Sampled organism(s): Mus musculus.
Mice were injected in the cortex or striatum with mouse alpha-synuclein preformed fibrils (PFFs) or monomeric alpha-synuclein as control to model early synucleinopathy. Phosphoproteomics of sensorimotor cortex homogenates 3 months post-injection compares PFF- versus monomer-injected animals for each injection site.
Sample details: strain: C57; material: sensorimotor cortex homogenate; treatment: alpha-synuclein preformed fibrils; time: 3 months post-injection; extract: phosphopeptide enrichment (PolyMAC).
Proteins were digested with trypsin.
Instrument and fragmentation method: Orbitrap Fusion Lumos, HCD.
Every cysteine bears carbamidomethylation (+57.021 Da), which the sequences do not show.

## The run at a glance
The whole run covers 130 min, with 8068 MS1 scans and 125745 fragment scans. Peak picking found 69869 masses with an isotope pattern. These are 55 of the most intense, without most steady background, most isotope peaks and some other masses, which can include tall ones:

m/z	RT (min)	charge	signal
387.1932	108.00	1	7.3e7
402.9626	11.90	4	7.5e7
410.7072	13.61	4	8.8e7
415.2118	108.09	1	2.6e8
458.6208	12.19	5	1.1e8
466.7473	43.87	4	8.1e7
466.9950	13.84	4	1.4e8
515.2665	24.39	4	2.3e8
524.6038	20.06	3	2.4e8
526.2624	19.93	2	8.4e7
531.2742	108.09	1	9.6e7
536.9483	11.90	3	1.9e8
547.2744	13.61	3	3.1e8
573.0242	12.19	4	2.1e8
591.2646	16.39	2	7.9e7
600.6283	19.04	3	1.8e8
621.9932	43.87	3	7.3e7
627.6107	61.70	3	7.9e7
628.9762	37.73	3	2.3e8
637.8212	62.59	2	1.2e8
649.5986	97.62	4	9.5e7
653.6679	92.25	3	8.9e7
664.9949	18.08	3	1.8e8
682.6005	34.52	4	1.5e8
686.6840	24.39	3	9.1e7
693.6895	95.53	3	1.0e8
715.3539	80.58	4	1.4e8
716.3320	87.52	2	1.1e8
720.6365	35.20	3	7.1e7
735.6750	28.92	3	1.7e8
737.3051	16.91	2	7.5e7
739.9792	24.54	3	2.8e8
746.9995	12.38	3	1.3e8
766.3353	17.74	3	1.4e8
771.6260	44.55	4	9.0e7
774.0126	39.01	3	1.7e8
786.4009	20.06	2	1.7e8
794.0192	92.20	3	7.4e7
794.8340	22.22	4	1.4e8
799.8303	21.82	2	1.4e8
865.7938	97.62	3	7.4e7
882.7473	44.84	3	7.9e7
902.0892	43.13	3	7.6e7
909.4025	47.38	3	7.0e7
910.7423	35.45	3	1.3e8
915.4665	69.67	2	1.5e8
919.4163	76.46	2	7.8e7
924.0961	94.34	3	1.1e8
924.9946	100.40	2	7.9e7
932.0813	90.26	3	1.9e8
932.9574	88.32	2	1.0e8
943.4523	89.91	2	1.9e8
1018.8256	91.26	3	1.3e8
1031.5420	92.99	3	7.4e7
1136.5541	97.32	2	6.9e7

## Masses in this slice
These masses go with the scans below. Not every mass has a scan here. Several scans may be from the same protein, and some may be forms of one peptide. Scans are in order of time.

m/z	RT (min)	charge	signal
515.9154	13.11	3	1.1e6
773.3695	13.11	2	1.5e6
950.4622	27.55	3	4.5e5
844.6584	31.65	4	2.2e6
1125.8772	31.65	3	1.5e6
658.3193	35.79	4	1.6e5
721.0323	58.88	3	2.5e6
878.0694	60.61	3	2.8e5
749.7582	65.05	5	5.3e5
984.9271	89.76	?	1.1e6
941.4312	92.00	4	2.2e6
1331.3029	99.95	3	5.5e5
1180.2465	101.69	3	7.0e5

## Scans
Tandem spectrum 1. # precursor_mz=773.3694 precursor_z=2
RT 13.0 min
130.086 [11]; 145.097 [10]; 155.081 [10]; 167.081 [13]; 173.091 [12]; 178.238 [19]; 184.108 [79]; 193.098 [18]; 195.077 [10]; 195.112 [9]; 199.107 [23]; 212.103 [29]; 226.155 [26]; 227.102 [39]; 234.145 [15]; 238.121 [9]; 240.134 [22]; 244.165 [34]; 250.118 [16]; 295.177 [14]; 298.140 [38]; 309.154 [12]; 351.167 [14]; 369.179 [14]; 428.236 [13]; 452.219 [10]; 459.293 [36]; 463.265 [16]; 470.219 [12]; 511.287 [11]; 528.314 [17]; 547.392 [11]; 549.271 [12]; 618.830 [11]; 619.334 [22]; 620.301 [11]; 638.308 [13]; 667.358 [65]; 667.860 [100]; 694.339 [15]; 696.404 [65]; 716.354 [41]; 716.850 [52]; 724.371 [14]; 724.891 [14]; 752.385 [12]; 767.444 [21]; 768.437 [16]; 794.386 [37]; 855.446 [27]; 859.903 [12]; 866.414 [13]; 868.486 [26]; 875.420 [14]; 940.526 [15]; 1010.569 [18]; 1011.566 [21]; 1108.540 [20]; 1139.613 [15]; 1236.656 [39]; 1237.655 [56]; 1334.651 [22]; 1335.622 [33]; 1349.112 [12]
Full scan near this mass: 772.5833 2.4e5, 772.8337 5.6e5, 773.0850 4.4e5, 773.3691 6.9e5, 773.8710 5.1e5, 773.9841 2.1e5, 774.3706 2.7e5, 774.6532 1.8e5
Peak annotations: 130.086 is y1-NH3, 145.097 is int(AT-CO), 155.081 is int(AT-H2O), 173.091 is int(AT), 184.108 is a2, 195.077 is b2-NH3, 195.112 is int(PP), 199.107 is int(PE-CO), 212.103 is b2, 226.155 is int(PK), 227.102 is int(PE), 234.145 is y2, 240.134 is int(APA), 298.140 is int(PEA), 309.154 is b3, 369.179 is int(PEAA), 459.293 is y4, 528.314 is y5-H3PO4, 618.830 is y13-H3PO4++, 667.358 is y14-H3PO4++, 667.860 is y14-H3PO4++ iso1, 696.404 is y7-H3PO4, 716.354 is y14++, 716.850 is y14++ iso1, 724.371 is p-H3PO4++, 767.444 is y8-H3PO4, 794.386 is y7, 868.486 is y9-H3PO4, 1010.569 is y11-H3PO4, 1011.566 is y11-H3PO4 iso1, 1108.540 is y11, 1139.613 is y12-H3PO4, 1236.656 is y13-H3PO4, 1237.655 is y13-H3PO4 iso1, 1334.651 is y13
Interpretation: NPPEAATAPAS(+79.97)PKSK (99%)

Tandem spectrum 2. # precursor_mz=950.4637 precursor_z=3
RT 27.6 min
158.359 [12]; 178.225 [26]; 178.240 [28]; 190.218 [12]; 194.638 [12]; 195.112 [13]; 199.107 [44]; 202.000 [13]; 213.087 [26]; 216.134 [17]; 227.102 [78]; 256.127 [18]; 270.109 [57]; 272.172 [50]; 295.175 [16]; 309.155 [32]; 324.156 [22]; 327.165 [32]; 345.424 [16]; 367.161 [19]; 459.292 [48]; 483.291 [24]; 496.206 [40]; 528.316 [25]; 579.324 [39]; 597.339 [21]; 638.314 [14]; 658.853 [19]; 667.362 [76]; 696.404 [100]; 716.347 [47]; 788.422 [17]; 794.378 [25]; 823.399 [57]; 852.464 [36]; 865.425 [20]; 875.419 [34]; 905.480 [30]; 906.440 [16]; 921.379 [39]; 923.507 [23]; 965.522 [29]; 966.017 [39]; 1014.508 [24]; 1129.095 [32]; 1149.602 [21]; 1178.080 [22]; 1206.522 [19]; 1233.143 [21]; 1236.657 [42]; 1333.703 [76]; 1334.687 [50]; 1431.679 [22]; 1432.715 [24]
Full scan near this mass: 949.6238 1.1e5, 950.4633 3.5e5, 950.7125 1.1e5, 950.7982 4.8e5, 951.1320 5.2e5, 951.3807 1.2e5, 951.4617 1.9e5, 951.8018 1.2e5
Compared with scan 1, this peptide measures about 1303.65 Da heavier. Shared peaks include scan 1's y4, y7 and y14++.
Peak annotations: 216.134 is y2-H2O, 256.127 is int(PGT), 270.109 is b3, 309.155 is int(NPP), 324.156 is int(PEP), 327.165 is int(PTQ), 367.161 is b4, 459.292 is y4, 483.291 is int(PGTVK), 496.206 is b5, 528.316 is y5-H3PO4, 597.339 is int(PGTVKN), 667.362 is y14-H3PO4++, 696.404 is y7-H3PO4, 716.347 is y14++, 788.422 is y16-H3PO4++, 794.378 is y7, 865.425 is y8, 965.522 is y20-H3PO4++, 966.017 is y20-H3PO4++ iso1, 1014.508 is y20++, 1236.657 is y13-H3PO4, 1333.703 is y14-H3PO4, 1431.679 is y14
Interpretation: GPDPEPTQPGTVKNPPEAATAPAS(+79.97)PKSK (85%)

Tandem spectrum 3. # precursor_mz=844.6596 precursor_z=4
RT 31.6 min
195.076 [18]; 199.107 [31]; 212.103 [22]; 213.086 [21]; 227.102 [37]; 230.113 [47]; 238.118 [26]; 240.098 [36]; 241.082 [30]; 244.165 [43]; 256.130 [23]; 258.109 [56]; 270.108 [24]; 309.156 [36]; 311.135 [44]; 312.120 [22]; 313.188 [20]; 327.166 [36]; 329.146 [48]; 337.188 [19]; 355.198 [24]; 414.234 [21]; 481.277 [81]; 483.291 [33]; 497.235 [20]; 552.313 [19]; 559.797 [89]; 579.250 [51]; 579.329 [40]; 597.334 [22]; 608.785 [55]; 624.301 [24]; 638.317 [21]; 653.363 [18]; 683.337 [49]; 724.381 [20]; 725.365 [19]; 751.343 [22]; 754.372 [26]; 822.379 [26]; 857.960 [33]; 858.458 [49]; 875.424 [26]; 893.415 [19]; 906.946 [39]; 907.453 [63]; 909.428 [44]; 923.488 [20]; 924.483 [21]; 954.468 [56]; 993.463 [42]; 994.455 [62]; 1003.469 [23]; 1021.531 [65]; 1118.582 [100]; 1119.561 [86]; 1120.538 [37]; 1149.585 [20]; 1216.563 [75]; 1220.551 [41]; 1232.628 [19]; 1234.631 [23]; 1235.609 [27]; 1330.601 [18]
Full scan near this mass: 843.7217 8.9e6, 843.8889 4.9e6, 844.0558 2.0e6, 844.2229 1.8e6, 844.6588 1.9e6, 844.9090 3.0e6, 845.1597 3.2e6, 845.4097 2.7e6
Peak annotations: 199.107 is int(PT), 212.103 is int(NP), 213.086 is int(PD), 227.102 is int(PE), 230.113 is a2, 238.118 is int(APS-H2O), 240.098 is b2-H2O, 241.082 is b2-NH3, 244.165 is y2, 256.130 is int(APS), 258.109 is b2, 270.108 is int(GPD), 309.156 is int(NPP), 311.135 is b3-H2O, 312.120 is b3-NH3, 313.188 is y3-H3PO4, 327.166 is int(PTQ), 329.146 is b3, 355.198 is int(PGTV), 414.234 is int(PSTK), 481.277 is y5-H3PO4, 483.291 is int(PGTVK), 497.235 is b10-H2O++, 552.313 is y6-H3PO4, 559.797 is y12-H3PO4++, 579.250 is y5, 597.334 is int(PGTVKN), 608.785 is y12++, 653.363 is y7-H3PO4, 751.343 is y7, 822.379 is y8, 857.960 is y18-H3PO4++, 858.458 is y18-H3PO4++ iso1, 893.415 is y9, 906.946 is y18++, 907.453 is y18++ iso1, 924.483 is y10-H3PO4, 993.463 is b10-H2O, 994.455 is b10-NH3, 1021.531 is y11-H3PO4, 1118.582 is y12-H3PO4, 1120.538 is b22-NH3++, 1216.563 is y12, 1220.551 is b12-NH3, 1232.628 is y13-H3PO4, 1330.601 is y13
Interpretation: QEAPSTKGPDPEPTQPGTVKNPPEAATAPAS(+79.97)PK (90%)

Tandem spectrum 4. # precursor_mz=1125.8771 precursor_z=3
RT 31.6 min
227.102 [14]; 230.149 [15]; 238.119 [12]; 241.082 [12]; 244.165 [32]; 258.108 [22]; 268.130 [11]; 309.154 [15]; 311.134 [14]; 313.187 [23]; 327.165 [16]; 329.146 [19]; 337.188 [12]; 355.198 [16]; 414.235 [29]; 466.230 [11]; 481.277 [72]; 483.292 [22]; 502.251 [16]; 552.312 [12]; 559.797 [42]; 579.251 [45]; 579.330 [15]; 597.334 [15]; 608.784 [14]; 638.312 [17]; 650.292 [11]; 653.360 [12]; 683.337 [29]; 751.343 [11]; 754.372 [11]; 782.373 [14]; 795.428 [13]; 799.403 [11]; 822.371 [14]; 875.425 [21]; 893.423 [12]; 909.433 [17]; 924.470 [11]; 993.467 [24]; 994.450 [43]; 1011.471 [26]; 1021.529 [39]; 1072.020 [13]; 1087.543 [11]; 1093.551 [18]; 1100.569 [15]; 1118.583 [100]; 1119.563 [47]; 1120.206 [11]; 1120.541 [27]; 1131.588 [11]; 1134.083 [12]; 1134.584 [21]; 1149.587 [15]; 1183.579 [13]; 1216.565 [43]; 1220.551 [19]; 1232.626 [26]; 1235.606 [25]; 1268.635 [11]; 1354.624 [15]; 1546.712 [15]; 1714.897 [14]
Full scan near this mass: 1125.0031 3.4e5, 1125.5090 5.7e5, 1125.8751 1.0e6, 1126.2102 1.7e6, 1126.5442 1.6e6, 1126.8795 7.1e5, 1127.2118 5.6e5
Same neutral mass as scan 3, at another charge and at about the same time. Shared peaks include scan 3's b3, y2, y5, y7, y8, y9, y12 and y12++.
Peak annotations: 227.102 is int(PE), 230.149 is int(TK), 241.082 is b2-NH3, 244.165 is y2, 258.108 is b2, 309.154 is int(NPP), 311.134 is b3-H2O, 313.187 is y3-H3PO4, 327.165 is int(PTQ), 329.146 is b3, 355.198 is int(PGTV), 414.235 is int(PSTK), 466.230 is int(PPEAA), 481.277 is y5-H3PO4, 483.292 is int(PGTVK), 552.312 is y6-H3PO4, 559.797 is y12-H3PO4++, 579.251 is y5, 597.334 is int(PGTVKN), 608.784 is y12++, 650.292 is y6, 653.360 is y7-H3PO4, 751.343 is y7, 782.373 is b15++, 795.428 is y9-H3PO4, 799.403 is b8, 822.371 is y8, 893.423 is y9, 924.470 is y10-H3PO4, 993.467 is b10-H2O, 994.450 is b10-NH3, 1011.471 is b10, 1021.529 is y11-H3PO4, 1072.020 is b21-NH3++, 1118.583 is y12-H3PO4, 1120.206 is p-NH3+++, 1120.541 is b22-NH3++, 1134.083 is y23-H3PO4++, 1134.584 is y23-H3PO4++ iso1, 1216.565 is y12, 1220.551 is b12-NH3, 1232.626 is y13-H3PO4, 1268.635 is b25-H2O++, 1546.712 is b15-NH3, 1714.897 is y18-H3PO4
Interpretation: QEAPSTKGPDPEPTQPGTVKNPPEAATAPAS(+79.97)PK (99%)

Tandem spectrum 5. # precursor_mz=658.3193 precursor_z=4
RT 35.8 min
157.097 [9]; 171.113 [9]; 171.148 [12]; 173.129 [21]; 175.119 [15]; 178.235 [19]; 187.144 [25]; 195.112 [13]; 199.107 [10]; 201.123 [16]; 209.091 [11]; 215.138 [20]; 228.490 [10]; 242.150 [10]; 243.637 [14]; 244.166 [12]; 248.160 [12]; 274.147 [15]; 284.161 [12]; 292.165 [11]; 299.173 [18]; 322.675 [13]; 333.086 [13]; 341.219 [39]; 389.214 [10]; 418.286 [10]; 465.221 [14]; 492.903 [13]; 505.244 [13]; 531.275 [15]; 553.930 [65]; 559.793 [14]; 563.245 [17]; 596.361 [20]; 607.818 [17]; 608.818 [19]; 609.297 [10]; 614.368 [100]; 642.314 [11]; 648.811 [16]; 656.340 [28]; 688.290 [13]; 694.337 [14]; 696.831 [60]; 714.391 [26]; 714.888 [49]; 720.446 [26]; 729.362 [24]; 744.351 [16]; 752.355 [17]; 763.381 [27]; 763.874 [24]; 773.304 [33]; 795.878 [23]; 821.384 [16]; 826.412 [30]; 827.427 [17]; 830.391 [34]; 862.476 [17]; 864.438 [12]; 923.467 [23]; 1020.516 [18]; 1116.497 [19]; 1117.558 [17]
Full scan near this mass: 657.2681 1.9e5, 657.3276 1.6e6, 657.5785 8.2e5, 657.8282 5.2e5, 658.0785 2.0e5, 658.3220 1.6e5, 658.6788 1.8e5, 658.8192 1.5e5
Peak annotations: 175.119 is y1, 563.245 is b11++, 607.818 is y12++, 656.340 is y13++, 729.362 is y7, 773.304 is b7, 826.412 is y8, 923.467 is y9, 1020.516 is y10, 1117.558 is y11
Interpretation: ARSSY(+79.97)GAPPSAPPPPPPPPPQGGSQR (70%); else ARSS(+79.97)YGAPPSAPPPPPPPPPQGGSQR (10%); else ARS(+79.97)SYGAPPSAPPPPPPPPPQGGSQR (5%)
Same sequence; the site is what is uncertain.

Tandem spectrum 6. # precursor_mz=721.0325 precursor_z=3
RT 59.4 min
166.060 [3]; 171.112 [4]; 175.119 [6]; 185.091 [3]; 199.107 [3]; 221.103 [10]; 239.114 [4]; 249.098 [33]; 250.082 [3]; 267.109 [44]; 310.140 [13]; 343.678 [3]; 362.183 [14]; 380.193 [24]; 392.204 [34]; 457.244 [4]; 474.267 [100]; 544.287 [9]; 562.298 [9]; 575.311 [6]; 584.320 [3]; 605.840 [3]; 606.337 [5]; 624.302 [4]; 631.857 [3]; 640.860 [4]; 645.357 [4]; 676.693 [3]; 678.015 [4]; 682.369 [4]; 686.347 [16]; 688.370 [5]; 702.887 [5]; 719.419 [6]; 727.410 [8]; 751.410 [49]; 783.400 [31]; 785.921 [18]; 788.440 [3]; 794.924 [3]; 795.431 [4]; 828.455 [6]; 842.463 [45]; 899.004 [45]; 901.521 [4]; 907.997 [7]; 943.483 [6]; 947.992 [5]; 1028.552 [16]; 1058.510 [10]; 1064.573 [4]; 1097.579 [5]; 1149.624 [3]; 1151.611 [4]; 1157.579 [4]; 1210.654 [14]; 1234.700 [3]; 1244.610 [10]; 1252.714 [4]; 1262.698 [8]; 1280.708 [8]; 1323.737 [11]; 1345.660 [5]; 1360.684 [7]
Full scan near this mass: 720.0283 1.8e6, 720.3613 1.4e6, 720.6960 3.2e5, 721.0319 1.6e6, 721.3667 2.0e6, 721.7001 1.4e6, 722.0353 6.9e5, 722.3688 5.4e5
Peak annotations: 171.112 is int(PT-CO), 175.119 is y1, 185.091 is int(SP), 199.107 is int(PT), 239.114 is a2, 249.098 is b2-H2O, 267.109 is b2, 310.140 is int(PPD), 343.678 is y6++, 362.183 is b3-H2O, 380.193 is b3, 392.204 is y7++, 457.244 is y4-NH3, 474.267 is y4, 562.298 is b5-H3PO4, 584.320 is b11-H3PO4++, 606.337 is int(PPRSPA), 624.302 is b11-H2O++, 640.860 is b12-H3PO4++, 645.357 is y12-H2O++, 678.015 is y18+++, 686.347 is y6, 688.370 is p-H3PO4+++, 702.887 is y13++, 751.410 is y14++, 783.400 is y7, 785.921 is y15-H3PO4++, 795.431 is b15-H3PO4++, 842.463 is y16-H3PO4++, 899.004 is y17-H3PO4++, 947.992 is y17++, 1064.573 is y10, 1151.611 is y11, 1280.708 is b12-H3PO4, 1360.684 is b12-H2O
Interpretation: EHLLS(+79.97)PPRSPALPPDPTTR (99%)

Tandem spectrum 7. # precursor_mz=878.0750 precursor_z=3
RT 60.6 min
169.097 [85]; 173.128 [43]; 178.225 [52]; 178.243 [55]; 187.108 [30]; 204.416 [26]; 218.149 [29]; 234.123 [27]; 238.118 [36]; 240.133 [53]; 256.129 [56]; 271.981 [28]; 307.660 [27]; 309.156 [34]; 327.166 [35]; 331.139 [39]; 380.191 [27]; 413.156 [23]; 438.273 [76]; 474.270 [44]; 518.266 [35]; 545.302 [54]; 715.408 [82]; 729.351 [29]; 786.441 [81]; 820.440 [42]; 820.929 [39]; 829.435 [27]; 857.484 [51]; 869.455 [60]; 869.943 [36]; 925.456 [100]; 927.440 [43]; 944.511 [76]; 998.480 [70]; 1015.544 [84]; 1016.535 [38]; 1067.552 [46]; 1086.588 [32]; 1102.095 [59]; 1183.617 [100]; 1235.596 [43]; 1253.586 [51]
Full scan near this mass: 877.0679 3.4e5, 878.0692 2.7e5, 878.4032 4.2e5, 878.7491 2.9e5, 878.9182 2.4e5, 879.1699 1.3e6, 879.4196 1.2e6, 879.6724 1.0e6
Peak annotations: 218.149 is y2, 234.123 is a2, 238.118 is int(PAS-H2O), 240.133 is int(APA), 256.129 is int(PAS), 327.166 is int(APAS), 331.139 is b3-H3PO4, 474.270 is y5, 545.302 is y6, 715.408 is y8, 786.441 is y9, 857.484 is y10, 944.511 is y11, 1015.544 is y12, 1086.588 is y13
Interpretation: NFS(+79.97)VGRQSS(+79.97)APASPAASAAGLAGQAAK (30%); else NFSVGRQSS(+79.97)APAS(+79.97)PAASAAGLAGQAAK (20%); else NFS(+79.97)VGRQSSAPAS(+79.97)PAASAAGLAGQAAK (15%); else NFSVGRQS(+79.97)S(+79.97)APASPAASAAGLAGQAAK (10%)
Same sequence; the site is what is uncertain.

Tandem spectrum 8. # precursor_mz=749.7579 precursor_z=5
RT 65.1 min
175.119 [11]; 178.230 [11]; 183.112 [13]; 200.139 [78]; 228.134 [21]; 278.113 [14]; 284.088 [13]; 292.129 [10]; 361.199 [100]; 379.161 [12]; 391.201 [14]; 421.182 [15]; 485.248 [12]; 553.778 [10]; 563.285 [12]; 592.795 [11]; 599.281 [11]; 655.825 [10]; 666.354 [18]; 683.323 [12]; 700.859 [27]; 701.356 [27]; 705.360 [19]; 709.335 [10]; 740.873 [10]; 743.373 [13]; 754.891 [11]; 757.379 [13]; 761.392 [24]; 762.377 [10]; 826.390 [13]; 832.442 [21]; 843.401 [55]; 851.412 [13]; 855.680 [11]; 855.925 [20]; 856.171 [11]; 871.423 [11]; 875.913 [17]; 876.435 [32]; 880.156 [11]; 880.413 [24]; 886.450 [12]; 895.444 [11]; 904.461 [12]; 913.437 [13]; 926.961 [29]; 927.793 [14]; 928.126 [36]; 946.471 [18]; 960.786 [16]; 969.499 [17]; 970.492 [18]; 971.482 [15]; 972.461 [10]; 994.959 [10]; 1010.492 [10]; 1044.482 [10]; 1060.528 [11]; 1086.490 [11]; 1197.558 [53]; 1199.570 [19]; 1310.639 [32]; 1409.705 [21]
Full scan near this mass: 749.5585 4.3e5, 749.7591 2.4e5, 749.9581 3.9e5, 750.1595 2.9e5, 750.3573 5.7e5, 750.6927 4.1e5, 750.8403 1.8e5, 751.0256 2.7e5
Peak annotations: 175.119 is y1, 200.139 is a2, 228.134 is b2, 361.199 is y2, 379.161 is int(YNT), 391.201 is b3, 485.248 is y8++, 553.778 is y9++, 666.354 is y11++, 700.859 is y12-H3PO4++, 701.356 is y12-H3PO4++ iso1, 709.335 is y17+++, 743.373 is y6-H2O, 761.392 is y6, 832.442 is y7, 913.437 is y15++, 969.499 is y8, 994.959 is y16++
Interpretation: NLYNTMKPSNLDNLHYNVNS(+79.97)PKHHAATLDWR picked at isotope +1 (70%); else NLYNTMKPSNLDN(+0.98)LHYNVNS(+79.97)PKHHAATLDWR (5%)
The extra dalton could be deamidation or an isotope peak.

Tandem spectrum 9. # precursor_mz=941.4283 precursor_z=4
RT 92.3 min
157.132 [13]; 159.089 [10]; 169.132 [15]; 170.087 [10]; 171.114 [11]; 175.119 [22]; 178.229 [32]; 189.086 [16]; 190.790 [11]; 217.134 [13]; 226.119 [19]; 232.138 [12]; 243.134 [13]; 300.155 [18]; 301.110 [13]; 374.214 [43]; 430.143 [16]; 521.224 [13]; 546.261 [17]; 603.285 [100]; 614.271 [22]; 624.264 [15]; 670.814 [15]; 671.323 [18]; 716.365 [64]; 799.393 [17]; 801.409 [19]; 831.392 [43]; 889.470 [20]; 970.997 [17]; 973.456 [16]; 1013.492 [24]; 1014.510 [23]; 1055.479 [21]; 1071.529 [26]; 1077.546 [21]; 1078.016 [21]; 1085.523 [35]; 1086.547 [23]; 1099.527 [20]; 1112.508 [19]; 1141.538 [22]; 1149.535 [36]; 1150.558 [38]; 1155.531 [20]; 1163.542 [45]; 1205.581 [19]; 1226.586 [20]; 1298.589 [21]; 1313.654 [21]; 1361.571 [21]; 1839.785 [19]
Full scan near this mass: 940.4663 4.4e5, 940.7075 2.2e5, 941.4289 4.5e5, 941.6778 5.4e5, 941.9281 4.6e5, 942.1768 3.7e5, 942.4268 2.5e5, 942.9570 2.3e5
Peak annotations: 175.119 is y1, 232.138 is y2, 300.155 is b3, 374.214 is y4, 546.261 is y6, 603.285 is y7, 716.365 is y8, 831.392 is y9, 1013.492 is y11-H3PO4, 1014.510 is b9, 1085.523 is b10, 1163.542 is b22++, 1313.654 is b12
Interpretation: ADLMDRLQAALDNEAGGRPAMEPGN(+0.98)GS(+79.97)LDLGGDAAGR (70%); else ADLMDRLQAALDNEAGGRPAMEPGNGS(+79.97)LDLGGDAAGR picked at isotope +1 (15%)
The extra dalton could be deamidation or an isotope peak.

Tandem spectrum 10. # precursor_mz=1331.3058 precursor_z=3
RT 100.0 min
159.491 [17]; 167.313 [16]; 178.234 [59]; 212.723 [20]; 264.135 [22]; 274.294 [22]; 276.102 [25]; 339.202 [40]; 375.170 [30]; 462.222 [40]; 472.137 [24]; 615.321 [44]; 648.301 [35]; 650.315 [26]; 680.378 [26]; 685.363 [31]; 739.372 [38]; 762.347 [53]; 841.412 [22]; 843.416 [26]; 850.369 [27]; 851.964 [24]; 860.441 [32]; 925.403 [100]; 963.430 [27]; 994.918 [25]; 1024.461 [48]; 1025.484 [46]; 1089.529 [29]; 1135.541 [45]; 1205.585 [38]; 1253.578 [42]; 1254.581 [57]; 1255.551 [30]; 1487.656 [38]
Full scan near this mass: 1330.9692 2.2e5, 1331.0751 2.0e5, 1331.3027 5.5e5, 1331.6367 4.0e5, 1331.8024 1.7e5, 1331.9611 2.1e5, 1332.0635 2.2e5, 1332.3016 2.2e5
Peak annotations: 276.102 is b3, 339.202 is int(QPL), 375.170 is b4, 462.222 is y4, 648.301 is y5, 762.347 is y6, 843.416 is b8-NH3, 860.441 is b8, 925.403 is y7, 1024.461 is y8, 1253.578 is y10, 1254.581 is y10 iso1, 1487.656 is y12
Interpretation: GSMVFQPLQINNYQYAILGSDYSFTQVYNWDAEK picked at isotope +2 (75%); else GSMVFQPLQIN(+0.98)NYQYAILGSDYSFTQVYNWDAEK picked at isotope +1 (5%); else GSMVFQPLQINN(+0.98)YQYAILGSDYSFTQVYNWDAEK picked at isotope +1 (5%)
The extra dalton could be deamidation or an isotope peak.

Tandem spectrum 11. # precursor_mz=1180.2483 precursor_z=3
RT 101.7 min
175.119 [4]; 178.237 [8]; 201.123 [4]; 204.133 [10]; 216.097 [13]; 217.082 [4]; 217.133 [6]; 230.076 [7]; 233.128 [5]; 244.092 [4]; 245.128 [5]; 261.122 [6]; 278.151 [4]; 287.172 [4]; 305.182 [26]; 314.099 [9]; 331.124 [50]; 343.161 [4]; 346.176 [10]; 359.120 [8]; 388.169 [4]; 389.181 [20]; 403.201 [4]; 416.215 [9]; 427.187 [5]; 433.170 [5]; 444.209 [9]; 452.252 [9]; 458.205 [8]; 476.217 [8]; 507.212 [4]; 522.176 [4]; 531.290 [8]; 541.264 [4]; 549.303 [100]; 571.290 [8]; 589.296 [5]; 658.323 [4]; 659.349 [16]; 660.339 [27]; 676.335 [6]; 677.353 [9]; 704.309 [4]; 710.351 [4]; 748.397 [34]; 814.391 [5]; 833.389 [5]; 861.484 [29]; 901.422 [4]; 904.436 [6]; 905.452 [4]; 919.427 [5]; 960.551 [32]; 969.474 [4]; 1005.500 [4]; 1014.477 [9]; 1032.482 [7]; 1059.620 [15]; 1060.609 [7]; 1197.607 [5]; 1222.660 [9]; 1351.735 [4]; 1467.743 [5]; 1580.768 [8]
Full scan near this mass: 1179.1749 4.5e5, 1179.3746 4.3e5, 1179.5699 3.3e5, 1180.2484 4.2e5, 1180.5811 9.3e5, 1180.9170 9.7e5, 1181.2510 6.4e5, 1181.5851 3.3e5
Peak annotations: 201.123 is int(SL), 204.133 is y2, 216.097 is b2, 217.082 is int(DT), 217.133 is int(PF-CO), 230.076 is int(ND), 233.128 is int(PY-CO), 244.092 is int(QD), 245.128 is int(PF), 261.122 is int(PY), 287.172 is y3-H2O, 305.182 is y3, 314.099 is b3-NH3, 331.124 is b3, 343.161 is int(LND), 346.176 is int(PFT), 359.120 is int(NDE), 389.181 is int(PYQ), 416.215 is a4, 427.187 is b4-NH3, 444.209 is b4, 452.252 is y4, 476.217 is int(PYQS), 507.212 is int(DEYV), 531.290 is y5-H2O, 541.264 is b5, 549.303 is y5, 589.296 is int(PYQSL), 659.349 is y6-H2O, 660.339 is y6-NH3, 677.353 is y6, 748.397 is y7, 861.484 is y8, 901.422 is b8-H2O, 919.427 is b8, 960.551 is y9, 1014.477 is b9-H2O, 1032.482 is b9, 1059.620 is y10, 1351.735 is y12, 1580.768 is y14
Interpretation: SQDLPYQSLSIDTFSYLNDEYVVIAQPFTGK (99%)

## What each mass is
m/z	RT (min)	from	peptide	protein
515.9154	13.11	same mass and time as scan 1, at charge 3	NPPEAATAPAS(+79.97)PKSK	Ncam1
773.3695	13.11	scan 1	NPPEAATAPAS(+79.97)PKSK	Ncam1
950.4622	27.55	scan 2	GPDPEPTQPGTVKNPPEAATAPAS(+79.97)PKSK	Ncam1
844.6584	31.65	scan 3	QEAPSTKGPDPEPTQPGTVKNPPEAATAPAS(+79.97)PK	Ncam1
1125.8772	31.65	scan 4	QEAPSTKGPDPEPTQPGTVKNPPEAATAPAS(+79.97)PK	Ncam1
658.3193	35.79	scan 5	ARSSY(+79.97)GAPPSAPPPPPPPPPQGGSQR (site uncertain)	Tmem121b
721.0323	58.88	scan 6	EHLLS(+79.97)PPRSPALPPDPTTR	Shisa7
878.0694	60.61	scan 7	NFS(+79.97)VGRQSS(+79.97)APASPAASAAGLAGQAAK (only a guess)	Camk2g, if the peptide is right
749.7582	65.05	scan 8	NLYNTMKPSNLDNLHYNVNS(+79.97)PKHHAATLDWR picked at isotope +1 (uncertain)	Shisa7, if the peptide is right
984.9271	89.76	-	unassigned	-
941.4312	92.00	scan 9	ADLMDRLQAALDNEAGGRPAMEPGN(+0.98)GS(+79.97)LDLGGDAAGR (uncertain)	Hnrnpu
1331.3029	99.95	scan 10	GSMVFQPLQINNYQYAILGSDYSFTQVYNWDAEK picked at isotope +2 (uncertain)	Lgi1
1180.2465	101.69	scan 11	SQDLPYQSLSIDTFSYLNDEYVVIAQPFTGK	Lgi1

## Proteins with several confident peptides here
- Scans 1, 2, 3 and 4: 3 peptides of Neural cell adhesion molecule 1 (Ncam1, P13595). These scans cover residues 975-1009 of its 1115 residues.
- Scans 10 and 11: 2 peptides of Leucine-rich glioma-inactivated protein 1 (Lgi1, Q9JIA1). These scans cover residues 229-259 and 475-508 of its 557 residues.